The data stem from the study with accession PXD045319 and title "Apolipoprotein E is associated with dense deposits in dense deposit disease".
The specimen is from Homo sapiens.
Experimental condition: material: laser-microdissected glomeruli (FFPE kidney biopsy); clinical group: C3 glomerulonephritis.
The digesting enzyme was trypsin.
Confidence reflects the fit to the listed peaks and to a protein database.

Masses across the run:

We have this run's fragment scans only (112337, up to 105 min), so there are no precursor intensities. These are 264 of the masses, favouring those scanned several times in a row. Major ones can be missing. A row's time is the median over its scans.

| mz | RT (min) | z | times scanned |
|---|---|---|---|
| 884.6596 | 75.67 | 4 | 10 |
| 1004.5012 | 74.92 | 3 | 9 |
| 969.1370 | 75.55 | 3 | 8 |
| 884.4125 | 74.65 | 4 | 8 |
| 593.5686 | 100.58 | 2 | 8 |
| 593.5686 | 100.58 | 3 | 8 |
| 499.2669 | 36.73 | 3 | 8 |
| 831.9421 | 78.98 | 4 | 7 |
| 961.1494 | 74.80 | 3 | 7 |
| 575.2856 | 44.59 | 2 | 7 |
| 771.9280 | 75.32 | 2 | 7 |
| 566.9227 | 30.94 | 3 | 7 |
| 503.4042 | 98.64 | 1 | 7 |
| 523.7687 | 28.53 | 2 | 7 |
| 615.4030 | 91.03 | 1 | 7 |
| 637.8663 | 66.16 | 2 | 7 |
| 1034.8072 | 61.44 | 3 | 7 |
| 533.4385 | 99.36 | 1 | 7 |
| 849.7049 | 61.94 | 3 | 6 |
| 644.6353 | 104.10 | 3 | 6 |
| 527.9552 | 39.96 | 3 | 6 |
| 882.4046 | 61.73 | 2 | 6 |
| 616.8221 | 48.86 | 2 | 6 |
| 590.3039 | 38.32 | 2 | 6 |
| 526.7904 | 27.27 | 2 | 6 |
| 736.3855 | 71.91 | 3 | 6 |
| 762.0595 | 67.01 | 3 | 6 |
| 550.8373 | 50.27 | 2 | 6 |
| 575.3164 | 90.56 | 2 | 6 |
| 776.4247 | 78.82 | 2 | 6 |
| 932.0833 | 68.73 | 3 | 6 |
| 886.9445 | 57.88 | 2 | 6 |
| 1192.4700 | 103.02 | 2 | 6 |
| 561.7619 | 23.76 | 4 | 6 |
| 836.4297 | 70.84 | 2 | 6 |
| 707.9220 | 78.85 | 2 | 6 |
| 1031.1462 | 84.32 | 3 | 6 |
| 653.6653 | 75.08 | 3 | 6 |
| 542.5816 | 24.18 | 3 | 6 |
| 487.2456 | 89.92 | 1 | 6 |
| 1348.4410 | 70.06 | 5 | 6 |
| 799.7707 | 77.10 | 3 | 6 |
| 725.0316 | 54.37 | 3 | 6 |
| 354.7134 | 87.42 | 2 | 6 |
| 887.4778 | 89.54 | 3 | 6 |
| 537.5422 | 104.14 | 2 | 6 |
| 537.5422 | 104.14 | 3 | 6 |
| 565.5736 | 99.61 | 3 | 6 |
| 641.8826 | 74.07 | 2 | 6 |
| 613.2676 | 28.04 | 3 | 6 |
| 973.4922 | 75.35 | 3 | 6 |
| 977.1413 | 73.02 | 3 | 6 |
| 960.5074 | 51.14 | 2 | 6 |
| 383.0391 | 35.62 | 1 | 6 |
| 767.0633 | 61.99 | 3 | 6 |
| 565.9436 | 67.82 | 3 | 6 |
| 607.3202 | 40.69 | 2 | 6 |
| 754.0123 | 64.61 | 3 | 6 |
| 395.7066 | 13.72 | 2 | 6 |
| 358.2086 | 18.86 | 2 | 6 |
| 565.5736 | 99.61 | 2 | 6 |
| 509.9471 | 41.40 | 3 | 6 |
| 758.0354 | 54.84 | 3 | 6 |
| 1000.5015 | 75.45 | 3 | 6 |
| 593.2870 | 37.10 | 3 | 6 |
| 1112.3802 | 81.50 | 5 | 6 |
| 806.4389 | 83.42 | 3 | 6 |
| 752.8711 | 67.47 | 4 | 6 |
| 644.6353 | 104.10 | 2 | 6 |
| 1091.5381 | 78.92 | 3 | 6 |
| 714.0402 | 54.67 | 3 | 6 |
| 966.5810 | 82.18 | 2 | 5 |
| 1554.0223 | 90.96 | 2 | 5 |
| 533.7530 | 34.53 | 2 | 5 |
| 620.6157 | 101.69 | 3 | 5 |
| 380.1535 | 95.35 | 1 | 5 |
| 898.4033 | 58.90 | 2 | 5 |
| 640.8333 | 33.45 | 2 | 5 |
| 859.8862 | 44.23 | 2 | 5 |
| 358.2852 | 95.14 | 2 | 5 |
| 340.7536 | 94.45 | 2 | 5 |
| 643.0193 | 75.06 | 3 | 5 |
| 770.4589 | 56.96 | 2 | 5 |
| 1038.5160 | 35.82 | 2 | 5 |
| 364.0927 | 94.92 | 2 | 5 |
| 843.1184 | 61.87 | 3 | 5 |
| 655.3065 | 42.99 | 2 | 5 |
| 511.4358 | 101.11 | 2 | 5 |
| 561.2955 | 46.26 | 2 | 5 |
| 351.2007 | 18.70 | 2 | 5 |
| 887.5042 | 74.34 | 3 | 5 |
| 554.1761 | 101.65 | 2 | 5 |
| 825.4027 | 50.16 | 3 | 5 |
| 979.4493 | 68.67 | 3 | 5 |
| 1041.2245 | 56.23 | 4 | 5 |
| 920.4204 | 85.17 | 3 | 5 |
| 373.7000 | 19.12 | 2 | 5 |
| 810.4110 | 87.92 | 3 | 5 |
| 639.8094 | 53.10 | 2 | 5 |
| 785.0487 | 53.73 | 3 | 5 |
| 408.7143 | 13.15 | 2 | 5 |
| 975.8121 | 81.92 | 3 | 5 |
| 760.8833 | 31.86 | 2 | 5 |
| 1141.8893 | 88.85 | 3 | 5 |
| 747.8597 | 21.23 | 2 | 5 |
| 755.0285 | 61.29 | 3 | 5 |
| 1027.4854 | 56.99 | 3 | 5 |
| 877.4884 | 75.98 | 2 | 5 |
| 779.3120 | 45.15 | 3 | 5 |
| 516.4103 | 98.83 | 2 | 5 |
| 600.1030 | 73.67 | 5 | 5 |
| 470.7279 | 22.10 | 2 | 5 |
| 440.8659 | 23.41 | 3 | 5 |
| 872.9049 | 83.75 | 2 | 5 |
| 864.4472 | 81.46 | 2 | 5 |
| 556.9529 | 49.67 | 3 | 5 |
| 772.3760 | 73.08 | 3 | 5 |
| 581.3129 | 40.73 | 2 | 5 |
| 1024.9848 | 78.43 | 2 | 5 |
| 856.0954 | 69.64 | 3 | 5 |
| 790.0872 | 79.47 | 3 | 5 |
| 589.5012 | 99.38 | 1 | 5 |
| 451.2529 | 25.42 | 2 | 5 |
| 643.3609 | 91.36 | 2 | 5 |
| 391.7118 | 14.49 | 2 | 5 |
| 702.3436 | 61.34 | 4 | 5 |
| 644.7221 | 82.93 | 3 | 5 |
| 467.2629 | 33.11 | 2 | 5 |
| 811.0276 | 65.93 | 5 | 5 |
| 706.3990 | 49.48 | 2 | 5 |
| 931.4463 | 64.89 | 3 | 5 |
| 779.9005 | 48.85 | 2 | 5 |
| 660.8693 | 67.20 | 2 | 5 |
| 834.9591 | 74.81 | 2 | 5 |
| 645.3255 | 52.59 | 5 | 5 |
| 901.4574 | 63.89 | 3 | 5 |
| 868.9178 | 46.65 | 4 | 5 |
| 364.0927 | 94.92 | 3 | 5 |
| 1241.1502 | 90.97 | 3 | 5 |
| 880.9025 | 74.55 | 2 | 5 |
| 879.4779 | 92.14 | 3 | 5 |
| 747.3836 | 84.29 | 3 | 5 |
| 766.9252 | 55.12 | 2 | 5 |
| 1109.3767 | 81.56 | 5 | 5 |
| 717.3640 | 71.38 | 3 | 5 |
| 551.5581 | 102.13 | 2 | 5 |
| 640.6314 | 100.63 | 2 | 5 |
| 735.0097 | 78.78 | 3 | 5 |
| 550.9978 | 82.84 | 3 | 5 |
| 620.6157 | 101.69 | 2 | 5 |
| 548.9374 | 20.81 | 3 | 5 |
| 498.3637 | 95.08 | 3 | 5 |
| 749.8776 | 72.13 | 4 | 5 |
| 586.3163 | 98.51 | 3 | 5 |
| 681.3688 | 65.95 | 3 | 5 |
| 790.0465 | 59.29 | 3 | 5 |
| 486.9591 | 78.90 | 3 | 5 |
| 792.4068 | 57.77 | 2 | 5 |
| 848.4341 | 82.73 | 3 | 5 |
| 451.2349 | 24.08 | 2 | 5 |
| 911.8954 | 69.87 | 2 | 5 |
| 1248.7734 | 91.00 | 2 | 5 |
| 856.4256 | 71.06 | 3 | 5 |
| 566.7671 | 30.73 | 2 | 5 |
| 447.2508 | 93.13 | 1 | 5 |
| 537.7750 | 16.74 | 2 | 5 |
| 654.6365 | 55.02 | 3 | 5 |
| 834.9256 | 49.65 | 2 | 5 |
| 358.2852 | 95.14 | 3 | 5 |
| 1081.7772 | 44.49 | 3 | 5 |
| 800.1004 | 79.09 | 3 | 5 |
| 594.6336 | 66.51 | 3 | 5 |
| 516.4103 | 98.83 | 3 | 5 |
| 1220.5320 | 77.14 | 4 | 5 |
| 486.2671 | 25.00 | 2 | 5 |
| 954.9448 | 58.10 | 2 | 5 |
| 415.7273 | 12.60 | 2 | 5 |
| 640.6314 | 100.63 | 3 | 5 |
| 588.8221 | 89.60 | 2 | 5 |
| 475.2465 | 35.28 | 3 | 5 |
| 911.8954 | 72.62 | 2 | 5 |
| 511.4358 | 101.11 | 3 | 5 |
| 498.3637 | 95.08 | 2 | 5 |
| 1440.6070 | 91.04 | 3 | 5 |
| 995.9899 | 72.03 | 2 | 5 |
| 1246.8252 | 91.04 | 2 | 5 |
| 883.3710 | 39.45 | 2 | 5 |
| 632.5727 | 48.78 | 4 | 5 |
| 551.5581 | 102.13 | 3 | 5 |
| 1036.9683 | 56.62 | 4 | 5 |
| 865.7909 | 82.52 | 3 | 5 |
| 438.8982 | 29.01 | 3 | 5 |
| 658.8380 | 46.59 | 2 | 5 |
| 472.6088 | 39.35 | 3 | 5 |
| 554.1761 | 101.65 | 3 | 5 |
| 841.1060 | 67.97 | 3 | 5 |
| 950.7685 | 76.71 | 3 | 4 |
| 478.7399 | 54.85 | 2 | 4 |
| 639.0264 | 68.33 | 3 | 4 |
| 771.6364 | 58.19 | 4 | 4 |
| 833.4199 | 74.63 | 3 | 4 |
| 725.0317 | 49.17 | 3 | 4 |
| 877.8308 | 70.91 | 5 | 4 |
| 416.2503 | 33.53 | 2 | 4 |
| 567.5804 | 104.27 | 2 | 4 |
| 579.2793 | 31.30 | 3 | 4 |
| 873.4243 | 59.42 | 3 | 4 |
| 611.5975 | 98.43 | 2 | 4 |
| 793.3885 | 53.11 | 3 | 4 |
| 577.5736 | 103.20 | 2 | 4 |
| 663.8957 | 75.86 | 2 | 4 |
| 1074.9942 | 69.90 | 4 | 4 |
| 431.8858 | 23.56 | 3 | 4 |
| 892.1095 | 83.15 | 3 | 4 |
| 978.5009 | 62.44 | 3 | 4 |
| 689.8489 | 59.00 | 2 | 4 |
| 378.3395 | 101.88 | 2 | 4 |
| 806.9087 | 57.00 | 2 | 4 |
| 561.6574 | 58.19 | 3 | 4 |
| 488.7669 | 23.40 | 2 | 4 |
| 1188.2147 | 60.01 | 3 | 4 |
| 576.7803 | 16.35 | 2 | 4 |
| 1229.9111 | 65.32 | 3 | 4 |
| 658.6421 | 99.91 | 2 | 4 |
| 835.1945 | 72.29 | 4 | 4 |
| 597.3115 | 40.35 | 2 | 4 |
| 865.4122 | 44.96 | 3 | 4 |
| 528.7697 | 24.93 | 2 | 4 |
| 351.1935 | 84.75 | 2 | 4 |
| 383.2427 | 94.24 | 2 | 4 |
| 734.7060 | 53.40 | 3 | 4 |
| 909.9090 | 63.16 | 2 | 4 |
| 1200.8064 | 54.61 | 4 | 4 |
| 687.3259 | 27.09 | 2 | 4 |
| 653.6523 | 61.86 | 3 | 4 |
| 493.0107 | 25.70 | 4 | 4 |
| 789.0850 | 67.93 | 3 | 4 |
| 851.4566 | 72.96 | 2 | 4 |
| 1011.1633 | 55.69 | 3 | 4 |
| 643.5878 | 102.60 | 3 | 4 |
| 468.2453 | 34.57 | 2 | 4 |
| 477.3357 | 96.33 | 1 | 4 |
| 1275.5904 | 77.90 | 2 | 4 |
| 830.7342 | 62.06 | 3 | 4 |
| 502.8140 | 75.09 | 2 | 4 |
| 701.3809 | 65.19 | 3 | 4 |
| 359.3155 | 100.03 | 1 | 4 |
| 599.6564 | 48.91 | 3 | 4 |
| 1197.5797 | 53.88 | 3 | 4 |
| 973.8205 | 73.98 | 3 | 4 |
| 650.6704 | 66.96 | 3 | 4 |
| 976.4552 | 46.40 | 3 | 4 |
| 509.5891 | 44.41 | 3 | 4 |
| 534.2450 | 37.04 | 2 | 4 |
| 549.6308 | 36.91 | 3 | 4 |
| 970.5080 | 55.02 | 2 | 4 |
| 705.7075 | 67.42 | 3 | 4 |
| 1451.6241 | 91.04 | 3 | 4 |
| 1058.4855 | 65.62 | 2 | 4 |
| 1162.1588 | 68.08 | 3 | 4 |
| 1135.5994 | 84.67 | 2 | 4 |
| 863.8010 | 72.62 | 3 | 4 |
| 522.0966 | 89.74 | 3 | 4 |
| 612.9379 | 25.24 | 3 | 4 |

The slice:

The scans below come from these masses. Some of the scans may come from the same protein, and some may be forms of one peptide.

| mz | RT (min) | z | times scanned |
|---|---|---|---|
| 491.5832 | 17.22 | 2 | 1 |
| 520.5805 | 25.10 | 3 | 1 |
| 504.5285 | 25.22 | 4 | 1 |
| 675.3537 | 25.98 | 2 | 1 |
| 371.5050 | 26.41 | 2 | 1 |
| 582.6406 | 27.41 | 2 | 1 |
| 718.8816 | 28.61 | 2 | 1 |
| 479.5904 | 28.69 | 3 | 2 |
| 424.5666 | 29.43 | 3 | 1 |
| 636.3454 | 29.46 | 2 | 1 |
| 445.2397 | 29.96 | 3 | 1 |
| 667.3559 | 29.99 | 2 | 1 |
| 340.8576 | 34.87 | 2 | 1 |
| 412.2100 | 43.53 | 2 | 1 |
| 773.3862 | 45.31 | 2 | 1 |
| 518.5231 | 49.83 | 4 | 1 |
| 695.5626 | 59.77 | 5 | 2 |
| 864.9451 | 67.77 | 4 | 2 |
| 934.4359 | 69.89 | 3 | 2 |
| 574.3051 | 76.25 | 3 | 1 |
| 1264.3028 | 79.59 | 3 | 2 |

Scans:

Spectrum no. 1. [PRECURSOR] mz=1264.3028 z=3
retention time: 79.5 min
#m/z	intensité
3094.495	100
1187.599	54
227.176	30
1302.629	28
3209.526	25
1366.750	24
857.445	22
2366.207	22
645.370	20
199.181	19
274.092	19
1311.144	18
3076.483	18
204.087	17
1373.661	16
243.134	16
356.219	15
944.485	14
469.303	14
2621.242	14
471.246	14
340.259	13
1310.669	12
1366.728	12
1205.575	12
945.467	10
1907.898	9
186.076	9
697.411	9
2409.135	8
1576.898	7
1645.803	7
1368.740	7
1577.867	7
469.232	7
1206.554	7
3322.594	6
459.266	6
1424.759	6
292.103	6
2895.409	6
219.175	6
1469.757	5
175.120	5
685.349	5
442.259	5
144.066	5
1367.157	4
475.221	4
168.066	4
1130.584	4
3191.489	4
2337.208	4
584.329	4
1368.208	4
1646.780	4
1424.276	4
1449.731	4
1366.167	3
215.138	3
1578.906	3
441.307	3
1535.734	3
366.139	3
Peak assignments:
mz,ion
3094.495,y31
1187.599,y13
227.176,b2
1302.629,y14
3209.526,y32
857.445,y9
645.370,y7
199.181,a2
3076.483,y31-H2O
1373.661,y15
243.134,internal LE
356.219,internal ILE
944.485,y10
469.303,b4
471.246,internal LELD
340.259,b3
1205.575,y25^2
697.411,b6
1645.803,y18
3322.594,y33
459.266,y5
175.120,y1
475.221,internal PTFE
1130.584,y12
3191.489,y32-H2O
1366.167,b26-NH3^2
215.138,internal LE-CO
441.307,a4
Sequences that fit: {"LILELDPTFEPIPTHMNALGSQAN[Deamidated]GSVSPDSVGGGLR": "90%"}

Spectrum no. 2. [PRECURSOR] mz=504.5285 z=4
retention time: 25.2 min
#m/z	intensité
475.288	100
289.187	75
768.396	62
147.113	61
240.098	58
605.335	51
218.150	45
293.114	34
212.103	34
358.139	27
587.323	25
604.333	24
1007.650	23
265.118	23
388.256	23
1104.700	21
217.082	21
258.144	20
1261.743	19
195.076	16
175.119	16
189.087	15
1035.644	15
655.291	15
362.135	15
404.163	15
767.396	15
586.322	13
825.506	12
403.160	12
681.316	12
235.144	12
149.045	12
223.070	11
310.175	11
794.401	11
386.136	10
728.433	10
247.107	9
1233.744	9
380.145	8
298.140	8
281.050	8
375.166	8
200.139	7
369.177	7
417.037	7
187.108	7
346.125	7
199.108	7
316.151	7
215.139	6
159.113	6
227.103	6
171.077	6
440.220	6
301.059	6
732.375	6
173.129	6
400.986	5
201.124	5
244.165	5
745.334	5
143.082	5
Peak assignments:
mz,ion
147.113,y1
1007.650,a9
1261.743,b11
1035.644,b9
655.291,y5
825.506,b7
310.175,y2
1233.744,a11
Sequences that fit: {"IRRSPSKPLPEVTDEYK": "90%"}

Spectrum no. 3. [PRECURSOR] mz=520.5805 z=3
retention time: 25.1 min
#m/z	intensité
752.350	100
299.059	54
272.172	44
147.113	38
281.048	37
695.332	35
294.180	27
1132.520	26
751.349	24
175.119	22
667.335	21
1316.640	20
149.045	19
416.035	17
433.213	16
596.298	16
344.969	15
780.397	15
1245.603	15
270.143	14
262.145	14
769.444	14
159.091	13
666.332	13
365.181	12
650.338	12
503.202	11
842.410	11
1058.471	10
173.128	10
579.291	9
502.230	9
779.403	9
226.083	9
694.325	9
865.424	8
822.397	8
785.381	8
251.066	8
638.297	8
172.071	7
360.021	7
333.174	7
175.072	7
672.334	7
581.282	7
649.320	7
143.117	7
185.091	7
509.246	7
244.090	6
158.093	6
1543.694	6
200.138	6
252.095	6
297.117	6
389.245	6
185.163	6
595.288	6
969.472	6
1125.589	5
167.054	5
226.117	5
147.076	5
Peak assignments:
mz,ion
147.113,y1
1132.520,y10
1316.640,y12
1245.603,y11
262.145,y2
226.083,b2-H2O
333.174,y3
509.246,y9^2
244.090,b2
297.117,b3-H2O
Sequences that fit: {"ENAIDRAEQAEADK": "50%", "ENALDRAEQAEADK": "50%"}
Mass alone cannot separate the I and L versions.

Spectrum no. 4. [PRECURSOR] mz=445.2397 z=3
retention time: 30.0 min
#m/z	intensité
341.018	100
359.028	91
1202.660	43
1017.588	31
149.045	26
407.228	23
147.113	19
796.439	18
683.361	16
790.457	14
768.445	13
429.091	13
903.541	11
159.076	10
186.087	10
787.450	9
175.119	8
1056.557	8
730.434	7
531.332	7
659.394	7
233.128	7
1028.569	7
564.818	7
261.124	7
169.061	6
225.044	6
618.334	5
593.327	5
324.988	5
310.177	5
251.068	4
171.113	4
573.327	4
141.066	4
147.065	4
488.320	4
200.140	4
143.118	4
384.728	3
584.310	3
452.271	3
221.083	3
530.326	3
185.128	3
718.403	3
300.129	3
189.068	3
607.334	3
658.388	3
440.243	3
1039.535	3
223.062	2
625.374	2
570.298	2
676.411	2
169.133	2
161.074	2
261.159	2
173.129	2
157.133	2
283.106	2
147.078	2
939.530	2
Peak assignments:
mz,ion
1202.660,y10
1017.588,y8
407.228,y3
147.113,y1
790.457,y6
903.541,y7
659.394,y5-NH3
564.818,y9-NH3^2
593.327,y10-NH3^2
310.177,y2
573.327,y9^2
452.271,y7^2
300.129,internal GQN
189.068,b2
676.411,y5
161.074,a2
147.078,y2-NH3^2
Sequences that fit: {"MGQNLNRIPYK": "99%"}

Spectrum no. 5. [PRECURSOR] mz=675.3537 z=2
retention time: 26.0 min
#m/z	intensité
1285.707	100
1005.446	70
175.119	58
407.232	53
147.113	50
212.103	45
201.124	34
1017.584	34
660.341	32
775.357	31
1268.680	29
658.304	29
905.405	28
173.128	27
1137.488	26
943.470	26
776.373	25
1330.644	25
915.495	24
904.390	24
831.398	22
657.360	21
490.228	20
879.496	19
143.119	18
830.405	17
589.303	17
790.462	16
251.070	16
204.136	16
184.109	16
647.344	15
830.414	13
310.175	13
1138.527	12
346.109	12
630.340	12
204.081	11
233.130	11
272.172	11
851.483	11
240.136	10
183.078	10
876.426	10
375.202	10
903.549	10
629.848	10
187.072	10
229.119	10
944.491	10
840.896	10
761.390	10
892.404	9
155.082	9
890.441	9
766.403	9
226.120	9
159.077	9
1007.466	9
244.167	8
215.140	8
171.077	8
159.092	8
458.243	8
Relative to scan 4, the neutral mass is about 16.00 Da heavier. Shared peaks include that scan's y1, y2, y3, y6, y7 and y8.
Peak assignments:
mz,ion
407.232,y3
147.113,y1
1017.584,y8
943.470,b8
830.405,b7
790.462,y6
310.175,y2
903.549,y7
766.403,b7-CH4SO
Sequences that fit: {"M[Oxidation]GQNLNRIPYK": "99%"}

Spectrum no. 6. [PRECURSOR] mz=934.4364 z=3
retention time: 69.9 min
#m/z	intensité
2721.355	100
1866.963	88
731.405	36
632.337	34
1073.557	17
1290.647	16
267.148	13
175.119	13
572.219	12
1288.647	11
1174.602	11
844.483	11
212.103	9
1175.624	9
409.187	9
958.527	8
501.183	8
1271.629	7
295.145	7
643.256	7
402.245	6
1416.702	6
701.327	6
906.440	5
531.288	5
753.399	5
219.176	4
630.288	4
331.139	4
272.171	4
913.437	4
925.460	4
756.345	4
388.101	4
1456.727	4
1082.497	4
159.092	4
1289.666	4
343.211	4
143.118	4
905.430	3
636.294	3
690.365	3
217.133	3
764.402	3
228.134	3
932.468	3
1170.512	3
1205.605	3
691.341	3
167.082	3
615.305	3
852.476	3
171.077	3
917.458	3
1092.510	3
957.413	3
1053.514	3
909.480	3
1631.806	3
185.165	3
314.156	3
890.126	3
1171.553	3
Peak assignments:
mz,ion
731.405,y6
632.337,y5
1073.557,y9
267.148,a2
175.119,y1
1288.647,y11
1174.602,y10
844.483,y7
409.187,b3
958.527,y8
1271.629,y11-NH3
295.145,b2
402.245,y3
1416.702,y12
531.288,y4
1170.512,b10
615.305,y5-NH3
1631.806,y14
Sequences that fit: {"FFNPFSNNMASQQNTDNLVTEQVR": "99%"}

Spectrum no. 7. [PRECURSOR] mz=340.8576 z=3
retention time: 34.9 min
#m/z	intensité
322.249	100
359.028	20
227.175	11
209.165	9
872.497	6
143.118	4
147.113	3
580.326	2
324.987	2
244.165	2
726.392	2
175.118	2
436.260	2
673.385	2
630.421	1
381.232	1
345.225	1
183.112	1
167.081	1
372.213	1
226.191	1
Peak assignments:
mz,ion
872.497,y7-NH3
147.113,y1
436.260,y7-H2O^2
630.421,y5
381.232,y6^2
Sequences that fit: {"MQMLK[Methyl]LDK": "25%", "MQMLKLD[Methyl]K": "10%", "MQMLKLDK[Methyl]": "5%", "another sequence or form": "60%"}
The site of the modification is ambiguous.

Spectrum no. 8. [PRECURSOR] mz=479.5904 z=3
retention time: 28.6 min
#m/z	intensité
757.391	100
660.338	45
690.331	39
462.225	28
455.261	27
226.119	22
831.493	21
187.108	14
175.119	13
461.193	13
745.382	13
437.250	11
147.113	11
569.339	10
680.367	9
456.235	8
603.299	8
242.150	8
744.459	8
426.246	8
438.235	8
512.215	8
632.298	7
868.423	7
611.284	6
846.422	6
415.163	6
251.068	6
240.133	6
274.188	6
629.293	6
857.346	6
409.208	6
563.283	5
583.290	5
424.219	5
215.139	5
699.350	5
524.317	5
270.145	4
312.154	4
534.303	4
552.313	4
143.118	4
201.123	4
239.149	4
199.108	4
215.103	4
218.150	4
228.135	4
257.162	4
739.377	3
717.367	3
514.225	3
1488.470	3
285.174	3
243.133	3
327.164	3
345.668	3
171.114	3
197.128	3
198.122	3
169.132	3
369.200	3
Peak assignments:
mz,ion
757.391,y7
660.338,y6
455.261,b4
226.119,internal QP
187.108,internal VD-CO
437.250,b4-H2O
147.113,y1
680.367,b6
438.235,b4-NH3
512.215,internal PPVDC
868.423,y8-NH3
611.284,internal PPVDCV
415.163,internal PVDC
240.133,b2-NH3
409.208,internal PPVD
563.283,y5
424.219,internal QPTP
524.317,a5
312.154,internal PVD
534.303,b5-H2O
552.313,b5
239.149,b2-H2O
199.108,internal PT
215.103,internal VD
228.135,b4^2
257.162,b2
739.377,y7-H2O
327.164,internal QPT
171.114,internal PT-CO
197.128,internal PV
198.122,internal QP-CO
169.132,internal PV-CO
Sequences that fit: {"KQPTPQPPVDCVK": "99%"}

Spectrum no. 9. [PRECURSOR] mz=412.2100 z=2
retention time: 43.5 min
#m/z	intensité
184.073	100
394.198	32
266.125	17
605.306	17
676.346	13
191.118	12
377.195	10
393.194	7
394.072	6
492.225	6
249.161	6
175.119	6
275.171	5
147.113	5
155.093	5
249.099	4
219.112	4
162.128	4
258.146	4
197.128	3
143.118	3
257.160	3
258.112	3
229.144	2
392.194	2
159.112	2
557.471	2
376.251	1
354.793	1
Peak assignments:
mz,ion
605.306,y5
676.346,y6
191.118,a2
377.195,y3
492.225,y4
175.119,y1
219.112,b2
Sequences that fit: {"FALDMAR": "99%"}

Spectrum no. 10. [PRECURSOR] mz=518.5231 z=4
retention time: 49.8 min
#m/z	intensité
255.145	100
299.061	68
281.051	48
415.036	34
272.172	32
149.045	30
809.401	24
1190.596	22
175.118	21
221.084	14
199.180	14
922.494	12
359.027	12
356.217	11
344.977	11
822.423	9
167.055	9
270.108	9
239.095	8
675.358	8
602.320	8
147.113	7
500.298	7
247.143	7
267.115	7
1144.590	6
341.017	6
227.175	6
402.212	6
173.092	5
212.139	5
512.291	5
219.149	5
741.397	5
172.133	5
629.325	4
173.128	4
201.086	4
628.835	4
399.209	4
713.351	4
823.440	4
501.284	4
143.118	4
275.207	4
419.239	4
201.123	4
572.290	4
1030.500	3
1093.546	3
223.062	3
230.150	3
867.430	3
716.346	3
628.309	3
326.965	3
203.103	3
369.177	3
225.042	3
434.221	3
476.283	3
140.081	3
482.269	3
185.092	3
Peak assignments:
mz,ion
602.320,y5
147.113,y1
173.128,a2
628.835,y10^2
713.351,y6-NH3
275.207,y2
201.123,b2
572.290,y9^2
1030.500,y8
867.430,y7
716.346,b7
369.177,b4-H2O
434.221,y7^2
Sequences that fit: {"VTEGLTDVILYHQPDDKK": "90%"}

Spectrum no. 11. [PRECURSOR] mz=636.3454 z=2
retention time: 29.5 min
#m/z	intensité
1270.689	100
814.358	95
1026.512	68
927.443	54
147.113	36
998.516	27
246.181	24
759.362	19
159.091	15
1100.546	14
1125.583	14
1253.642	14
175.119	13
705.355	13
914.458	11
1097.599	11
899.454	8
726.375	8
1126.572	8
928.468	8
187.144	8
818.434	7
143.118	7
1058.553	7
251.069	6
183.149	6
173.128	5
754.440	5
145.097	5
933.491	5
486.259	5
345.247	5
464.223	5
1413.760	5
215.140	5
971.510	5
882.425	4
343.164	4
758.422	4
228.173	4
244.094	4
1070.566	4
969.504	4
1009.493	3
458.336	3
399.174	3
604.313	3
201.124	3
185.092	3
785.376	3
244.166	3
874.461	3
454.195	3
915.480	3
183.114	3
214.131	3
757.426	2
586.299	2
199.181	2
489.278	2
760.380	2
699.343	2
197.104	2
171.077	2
Peak assignments:
mz,ion
814.358,b7
1026.512,b9
927.443,b8
147.113,y1
998.516,a9
246.181,y2
159.091,W immonium
1125.583,b10
899.454,a8
1058.553,y9
345.247,y3
464.223,b8^2
343.164,internal NDI
228.173,y2-H2O
1009.493,b9-NH3
458.336,y4
399.174,b7-NH3^2
214.131,b2
699.343,b6
197.104,b2-NH3
Sequences that fit: {"GRWQGNDIVVK": "99%"}

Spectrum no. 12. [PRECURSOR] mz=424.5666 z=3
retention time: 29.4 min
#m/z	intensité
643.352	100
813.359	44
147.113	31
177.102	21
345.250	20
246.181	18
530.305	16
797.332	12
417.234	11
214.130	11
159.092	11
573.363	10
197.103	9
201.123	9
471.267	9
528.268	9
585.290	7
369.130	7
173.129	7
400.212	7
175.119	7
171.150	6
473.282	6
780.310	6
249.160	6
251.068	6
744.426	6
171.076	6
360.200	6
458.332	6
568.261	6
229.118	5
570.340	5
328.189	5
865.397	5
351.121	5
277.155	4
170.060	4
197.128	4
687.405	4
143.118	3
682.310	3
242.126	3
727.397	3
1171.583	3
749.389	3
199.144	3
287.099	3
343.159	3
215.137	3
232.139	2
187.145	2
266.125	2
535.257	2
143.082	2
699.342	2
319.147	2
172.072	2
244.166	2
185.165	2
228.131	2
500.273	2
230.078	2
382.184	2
The same neutral mass as scan 11, in a different charge state and at about the same time. Recurring here: scan 11's b2, y1, y2, y3 and y4.
Peak assignments:
mz,ion
147.113,y1
345.250,y3
246.181,y2
797.332,b7-NH3
214.130,b2
159.092,W immonium
573.363,y5
197.103,b2-NH3
528.268,b4
585.290,b5
173.129,y3^2
400.212,b3
744.426,y7
458.332,y4
568.261,b5-NH3
328.189,internal DIV
687.405,y6
682.310,b6-NH3
727.397,y7-NH3
287.099,internal GND
500.273,a4
Sequences that fit: {"GRWQGNDIVVK": "99%"}

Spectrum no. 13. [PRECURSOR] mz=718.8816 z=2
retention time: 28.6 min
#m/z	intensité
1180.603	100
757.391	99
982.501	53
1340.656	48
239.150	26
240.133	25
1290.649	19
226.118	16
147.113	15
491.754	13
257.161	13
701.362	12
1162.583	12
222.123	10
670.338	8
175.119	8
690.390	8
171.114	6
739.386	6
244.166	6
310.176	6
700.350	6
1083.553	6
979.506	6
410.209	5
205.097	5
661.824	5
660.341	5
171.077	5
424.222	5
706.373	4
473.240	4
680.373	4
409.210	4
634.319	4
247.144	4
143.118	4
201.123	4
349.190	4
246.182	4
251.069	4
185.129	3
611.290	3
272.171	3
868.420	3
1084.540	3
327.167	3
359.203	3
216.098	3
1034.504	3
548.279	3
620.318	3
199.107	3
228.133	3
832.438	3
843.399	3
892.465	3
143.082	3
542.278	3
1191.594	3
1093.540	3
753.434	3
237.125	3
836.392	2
Same neutral mass as scan 8, in a different charge state and at about the same time. Shared peaks include scan 8's b2, b6, y1, y6 and y7.
Peak assignments:
mz,ion
1180.603,y11
757.391,y7
982.501,y9
239.150,b2-H2O
240.133,b2-NH3
1290.649,b12
226.118,internal QP
147.113,y1
491.754,y9^2
257.161,b2
1162.583,y11-H2O
171.114,internal PT-CO
739.386,y7-H2O
1083.553,y10
660.341,y6
424.222,internal QPTP
680.373,b6
409.210,internal PPVD
634.319,internal PQPPVD
349.190,y3
246.182,y2
868.420,y8-NH3
327.167,internal QPT
199.107,internal PT
542.278,y10^2
Sequences that fit: {"KQPTPQPPVDCVK": "99%"}

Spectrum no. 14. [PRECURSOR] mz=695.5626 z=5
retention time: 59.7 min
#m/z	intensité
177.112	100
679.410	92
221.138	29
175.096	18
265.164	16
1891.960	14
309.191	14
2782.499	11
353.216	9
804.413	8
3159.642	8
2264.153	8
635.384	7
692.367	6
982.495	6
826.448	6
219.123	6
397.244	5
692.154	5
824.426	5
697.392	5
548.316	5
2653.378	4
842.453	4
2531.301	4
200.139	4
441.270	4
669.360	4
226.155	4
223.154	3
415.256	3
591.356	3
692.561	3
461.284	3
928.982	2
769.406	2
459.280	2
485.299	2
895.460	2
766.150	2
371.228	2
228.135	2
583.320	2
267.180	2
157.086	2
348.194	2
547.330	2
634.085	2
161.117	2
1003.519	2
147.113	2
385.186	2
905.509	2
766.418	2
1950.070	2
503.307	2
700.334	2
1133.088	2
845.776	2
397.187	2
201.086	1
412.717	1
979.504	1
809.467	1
Peak assignments:
mz,ion
1891.960,y19
3159.642,y31
2264.153,b22-H2O
982.495,y9
692.154,precursor-NH3^5
824.426,y7
548.316,y5
461.284,y4
895.460,y8
348.194,y6^2
147.113,y1
397.187,b3-NH3
412.717,y7^2
Sequences that fit: {"QWVESSPKPMVSLLGSGRPTGSPLSAEFSGTRK": "90%"}

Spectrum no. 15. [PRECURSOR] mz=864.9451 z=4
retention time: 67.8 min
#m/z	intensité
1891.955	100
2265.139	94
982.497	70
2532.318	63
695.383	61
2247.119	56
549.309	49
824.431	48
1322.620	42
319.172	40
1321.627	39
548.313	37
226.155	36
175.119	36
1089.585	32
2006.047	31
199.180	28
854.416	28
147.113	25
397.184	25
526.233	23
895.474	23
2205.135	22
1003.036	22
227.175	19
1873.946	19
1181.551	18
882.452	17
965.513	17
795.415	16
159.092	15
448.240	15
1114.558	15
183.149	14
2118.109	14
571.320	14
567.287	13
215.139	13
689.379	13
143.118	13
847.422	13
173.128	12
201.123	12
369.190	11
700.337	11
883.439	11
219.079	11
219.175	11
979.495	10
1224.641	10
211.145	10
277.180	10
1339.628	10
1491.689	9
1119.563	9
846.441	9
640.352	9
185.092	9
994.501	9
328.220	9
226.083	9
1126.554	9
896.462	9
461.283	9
Compared with scan 14, the neutral mass is about 17.03 Da lighter. Recurring here: that scan's y1, y4, y5, y7, y8, y9 and y19.
Peak assignments:
mz,ion
1891.955,y19
2265.139,b22
982.497,y9
2532.318,y25
695.383,y6
2247.119,b22-H2O
824.431,y7
1322.620,b12-NH3
1321.627,b12-H2O
548.313,y5
226.155,internal PK
199.180,internal LL-CO
147.113,y1
397.184,b3
526.233,b4
895.474,y8
2205.135,y22
1003.036,y20^2
227.175,internal LL
1873.946,y19-H2O
159.092,W immonium
448.240,y8^2
183.149,internal PL-CO
2118.109,y21
173.128,internal SL-CO
201.123,internal SL
369.190,a3
211.145,internal PL
1339.628,b12
846.441,b16-H2O^2
640.352,internal PKPMVS
185.092,internal SP
994.501,y20-NH3^2
461.283,y4
Sequences that fit: {"[Gln->pyro-Glu]-QWVESSPKPMVSLLGSGRPTGSPLSAEFSGTRK": "90%"}

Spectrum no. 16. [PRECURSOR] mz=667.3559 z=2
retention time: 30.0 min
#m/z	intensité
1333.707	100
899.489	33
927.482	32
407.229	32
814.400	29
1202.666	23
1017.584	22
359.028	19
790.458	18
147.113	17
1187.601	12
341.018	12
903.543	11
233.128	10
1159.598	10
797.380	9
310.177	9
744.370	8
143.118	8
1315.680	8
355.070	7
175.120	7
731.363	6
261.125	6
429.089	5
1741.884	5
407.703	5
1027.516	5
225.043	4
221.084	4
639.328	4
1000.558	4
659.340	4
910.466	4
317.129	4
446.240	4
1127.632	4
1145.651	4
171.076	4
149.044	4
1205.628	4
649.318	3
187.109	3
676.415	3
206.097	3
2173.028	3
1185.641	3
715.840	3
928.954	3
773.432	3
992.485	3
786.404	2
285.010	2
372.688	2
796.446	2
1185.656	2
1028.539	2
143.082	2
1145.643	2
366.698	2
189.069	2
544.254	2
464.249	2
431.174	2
The same neutral mass as scan 4, in a different charge state and at about the same time. Recurring here: scan 4's y1, y2, y3, y5, y6, y7, y8 and y10.
Peak assignments:
mz,ion
1333.707,precursor
899.489,a8
927.482,b8
407.229,y3
814.400,b7
1202.666,y10
1017.584,y8
790.458,y6
147.113,y1
1187.601,b10
903.543,y7
233.128,internal PY-CO
797.380,b7-NH3
310.177,y2
261.125,internal PY
407.703,b7^2
1000.558,y8-NH3
910.466,b8-NH3
317.129,b3
676.415,y5
1185.641,y10-NH3
773.432,y6-NH3
786.404,a7
1145.643,y9
189.069,b2
544.254,b5
464.249,b8^2
431.174,b4
Sequences that fit: {"MGQNLNRIPYK": "99%"}

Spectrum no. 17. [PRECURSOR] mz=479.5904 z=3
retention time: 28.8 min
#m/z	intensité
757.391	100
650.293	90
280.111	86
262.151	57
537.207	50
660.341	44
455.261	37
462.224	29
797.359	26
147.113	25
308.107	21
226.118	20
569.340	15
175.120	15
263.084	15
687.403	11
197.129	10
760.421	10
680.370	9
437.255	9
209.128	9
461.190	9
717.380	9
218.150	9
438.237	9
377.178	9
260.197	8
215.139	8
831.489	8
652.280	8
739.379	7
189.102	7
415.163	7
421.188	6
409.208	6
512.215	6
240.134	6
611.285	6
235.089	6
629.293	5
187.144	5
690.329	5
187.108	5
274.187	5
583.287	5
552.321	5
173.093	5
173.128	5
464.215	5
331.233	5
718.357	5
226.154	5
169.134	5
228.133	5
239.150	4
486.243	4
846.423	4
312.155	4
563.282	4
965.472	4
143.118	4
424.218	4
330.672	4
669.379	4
Same precursor as scan 8 and at about the same time. Recurring here: that scan's b4, b4^2, b5, b6, y1, y5, y6 and y7.
Peak assignments:
mz,ion
757.391,y7
660.341,y6
455.261,b4
147.113,y1
680.370,b6
437.255,b4-H2O
438.237,b4-NH3
739.379,y7-H2O
415.163,internal PVDC
409.208,internal PPVD
512.215,internal PPVDC
240.134,b2-NH3
611.285,internal PPVDCV
552.321,b5
464.215,y4
228.133,b4^2
239.150,b2-H2O
312.155,internal PVD
563.282,y5
965.472,y9-NH3
424.218,internal QPTP
330.672,y6^2
Sequences that fit: {"KQPTPQPPVDCVK": "99%"}

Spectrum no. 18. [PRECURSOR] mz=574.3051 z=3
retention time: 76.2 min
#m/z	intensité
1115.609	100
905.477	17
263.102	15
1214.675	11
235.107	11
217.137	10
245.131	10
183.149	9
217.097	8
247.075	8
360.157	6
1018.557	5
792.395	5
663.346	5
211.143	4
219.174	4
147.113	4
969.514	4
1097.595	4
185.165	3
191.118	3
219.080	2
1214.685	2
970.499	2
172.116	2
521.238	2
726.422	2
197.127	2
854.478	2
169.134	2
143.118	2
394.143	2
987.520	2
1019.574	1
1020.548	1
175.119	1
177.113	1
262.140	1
Peak assignments:
mz,ion
1115.609,y9
905.477,y7
263.102,b2
235.107,a2
217.137,internal MI-CO
245.131,internal MI
183.149,internal PI-CO
247.075,internal DM
360.157,internal DMI
1018.557,y8
792.395,y6
663.346,y5
211.143,internal PI
147.113,y1
1097.595,y9-H2O
219.080,internal DM-CO
1214.685,y10
521.238,y4
726.422,internal PILEK[Methyl]M
197.127,internal VP
169.134,internal VP-CO
394.143,b3
262.140,y2
Sequences that fit: {"FDMIVPILEK[Methyl]MQDK": "90%"}

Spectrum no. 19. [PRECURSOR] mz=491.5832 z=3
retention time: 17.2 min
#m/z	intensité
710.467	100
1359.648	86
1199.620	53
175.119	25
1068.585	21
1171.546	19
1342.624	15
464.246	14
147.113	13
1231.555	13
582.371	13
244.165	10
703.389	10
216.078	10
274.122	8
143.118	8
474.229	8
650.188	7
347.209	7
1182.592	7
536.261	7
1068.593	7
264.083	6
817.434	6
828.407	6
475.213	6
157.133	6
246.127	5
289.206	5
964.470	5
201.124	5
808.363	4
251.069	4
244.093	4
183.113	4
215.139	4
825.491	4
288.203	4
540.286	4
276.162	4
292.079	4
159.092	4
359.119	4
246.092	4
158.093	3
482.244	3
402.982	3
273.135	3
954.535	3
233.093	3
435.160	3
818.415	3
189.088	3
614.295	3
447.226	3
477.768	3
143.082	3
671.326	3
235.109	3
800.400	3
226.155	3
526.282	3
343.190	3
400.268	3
Peak assignments:
mz,ion
710.467,y6
1359.648,y11
1199.620,y10
1068.585,y9
1342.624,y11-NH3
147.113,y1
244.165,y2
274.122,b2
1182.592,y10-NH3
264.083,internal C[Carbamidomethyl]M-CO
246.127,a2
244.093,internal NE
825.491,y7
292.079,internal C[Carbamidomethyl]M
359.119,internal NED
246.092,internal MN
954.535,y8
477.768,y8^2
671.326,y11-H2O^2
226.155,y2-H2O
526.282,y9-NH3^2
400.268,y3
Sequences that fit: {"IC[Carbamidomethyl]MNEDPAK[Methyl]RPK": "85%", "another sequence or form": "15%"}

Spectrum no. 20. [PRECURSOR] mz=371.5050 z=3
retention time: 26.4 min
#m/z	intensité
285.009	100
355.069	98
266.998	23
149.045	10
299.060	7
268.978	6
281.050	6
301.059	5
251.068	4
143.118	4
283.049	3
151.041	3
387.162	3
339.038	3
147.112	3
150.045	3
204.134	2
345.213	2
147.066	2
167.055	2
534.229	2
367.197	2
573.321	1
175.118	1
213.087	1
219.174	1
Peak assignments:
mz,ion
387.162,b3
147.112,y1
204.134,y2
534.229,b4
367.197,y3
Sequences that fit: {"DDRFPDYGK": "90%"}

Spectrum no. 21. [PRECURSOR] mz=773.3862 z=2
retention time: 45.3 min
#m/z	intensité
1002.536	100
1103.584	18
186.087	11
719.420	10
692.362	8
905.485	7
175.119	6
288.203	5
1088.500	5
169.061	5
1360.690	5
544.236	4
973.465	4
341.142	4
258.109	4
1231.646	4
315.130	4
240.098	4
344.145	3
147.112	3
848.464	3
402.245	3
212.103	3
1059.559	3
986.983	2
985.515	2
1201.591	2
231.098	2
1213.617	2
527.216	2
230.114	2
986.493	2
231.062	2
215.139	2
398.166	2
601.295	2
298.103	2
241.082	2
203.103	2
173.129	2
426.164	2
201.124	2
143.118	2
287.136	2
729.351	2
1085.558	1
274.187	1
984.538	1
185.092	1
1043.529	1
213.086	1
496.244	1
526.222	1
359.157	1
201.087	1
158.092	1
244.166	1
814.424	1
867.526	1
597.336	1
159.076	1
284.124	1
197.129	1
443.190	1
Peak assignments:
mz,ion
1002.536,y9
1103.584,y10
186.087,b2
719.420,y6
905.485,y8
175.119,y1
169.061,b2-NH3
1360.690,y12
544.236,b5
258.109,internal QE
1231.646,y11
315.130,b3
240.098,internal QE-H2O
848.464,y7
402.245,y3
212.103,internal QT-H2O
985.515,y9-NH3
230.114,internal QT
601.295,internal PGEGFI
298.103,b3-NH3
426.164,b4-NH3
287.136,a3
274.187,y2
526.222,b5-H2O
359.157,internal EQT
158.092,a2
284.124,internal PGE
443.190,b4
Sequences that fit: {"GQEQTPGEGFIQVR": "99%"}

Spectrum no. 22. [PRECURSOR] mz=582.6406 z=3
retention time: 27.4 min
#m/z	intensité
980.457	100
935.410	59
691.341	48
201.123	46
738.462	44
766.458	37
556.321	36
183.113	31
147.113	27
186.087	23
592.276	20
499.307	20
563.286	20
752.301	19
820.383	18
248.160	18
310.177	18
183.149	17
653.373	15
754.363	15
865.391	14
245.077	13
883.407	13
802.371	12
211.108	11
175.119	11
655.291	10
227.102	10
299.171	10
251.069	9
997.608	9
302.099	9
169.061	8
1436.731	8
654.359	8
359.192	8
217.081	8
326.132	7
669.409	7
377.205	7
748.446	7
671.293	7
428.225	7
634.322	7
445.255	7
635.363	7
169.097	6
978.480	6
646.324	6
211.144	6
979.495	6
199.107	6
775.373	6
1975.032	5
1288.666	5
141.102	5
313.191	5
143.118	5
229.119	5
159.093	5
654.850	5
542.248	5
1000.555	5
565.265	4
Compared with scan 2, the neutral mass is about 269.18 Da lighter. The peaks in common include that scan's y1, y2 and y5. Shifted by that mass: scan 2's b7 to 556.321 (b5 here), b9 to 766.458 (b7 here).
Peak assignments:
mz,ion
980.457,y8
738.462,a7
766.458,b7
556.321,b5
147.113,y1
310.177,y2
653.373,b6
754.363,y6
865.391,y7-H2O
883.407,y7
211.108,y3-H2O^2
655.291,y5
1436.731,b13
654.359,b12^2
748.446,b7-H2O
671.293,internal PEVTDE
428.225,b4
635.363,b6-H2O
542.248,internal PEVTD
Sequences that fit: {"RSPSKPLPEVTDEYK": "99%"}

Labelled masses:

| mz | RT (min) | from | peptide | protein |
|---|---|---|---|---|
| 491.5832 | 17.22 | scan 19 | IC[Carbamidomethyl]MNEDPAK[Methyl]RPK | ILK |
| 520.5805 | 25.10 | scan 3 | ENAIDRAEQAEADK (I or L uncertain) | TPM4 (or a close relative) |
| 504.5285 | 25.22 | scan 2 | IRRSPSKPLPEVTDEYK | SSB |
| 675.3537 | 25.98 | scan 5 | M[Oxidation]GQNLNRIPYK | ILK |
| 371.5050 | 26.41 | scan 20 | DDRFPDYGK | TNS3 |
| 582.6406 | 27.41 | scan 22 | RSPSKPLPEVTDEYK | SSB |
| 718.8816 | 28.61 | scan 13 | KQPTPQPPVDCVK | LORICRIN |
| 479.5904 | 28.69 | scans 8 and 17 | KQPTPQPPVDCVK | LORICRIN |
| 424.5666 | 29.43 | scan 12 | GRWQGNDIVVK | ILK |
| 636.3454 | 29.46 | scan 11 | GRWQGNDIVVK | ILK |
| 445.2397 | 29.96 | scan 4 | MGQNLNRIPYK | ILK |
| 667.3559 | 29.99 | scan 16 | MGQNLNRIPYK | ILK |
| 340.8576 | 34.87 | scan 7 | MQMLK[Methyl]LDK (only a guess) | TPM4 (or a close relative), if the peptide is right |
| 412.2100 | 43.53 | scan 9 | FALDMAR | ILK |
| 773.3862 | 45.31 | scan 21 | GQEQTPGEGFIQVR | GJA5 |
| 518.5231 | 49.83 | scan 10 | VTEGLTDVILYHQPDDKK | SYNCRIP |
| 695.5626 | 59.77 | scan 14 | QWVESSPKPMVSLLGSGRPTGSPLSAEFSGTRK | TNS3 |
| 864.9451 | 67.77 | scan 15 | [Gln->pyro-Glu]-QWVESSPKPMVSLLGSGRPTGSPLSAEFSGTRK | TNS3 |
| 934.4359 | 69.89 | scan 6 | FFNPFSNNMASQQNTDNLVTEQVR | GJA5 |
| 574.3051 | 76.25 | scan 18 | FDMIVPILEK[Methyl]MQDK | ILK |
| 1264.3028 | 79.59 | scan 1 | LILELDPTFEPIPTHMNALGSQAN[Deamidated]GSVSPDSVGGGLR | TNS3 |

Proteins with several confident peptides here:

- Scans 1, 14, 15 and 20: 3 peptides of Tensin-3 (TNS3, Q68CZ2). These scans cover residues 285-293, 705-741 and 948-980 of its 1445 residues.
- Scans 2 and 22: 2 peptides of Lupus La protein (SSB, P05455). These scans cover residues 89-105 of its 408 residues.
- Scans 4, 5, 9, 11, 12, 16, 18 and 19: 5 peptides of Scaffold protein ILK (ILK, Q13418). These scans cover residues 155-165, 210-220, 297-303 and 427-452 of its 452 residues.
- Scans 6 and 21: 2 peptides of Gap junction alpha-5 protein (GJA5, P36382). These scans cover residues 279-316 of its 358 residues.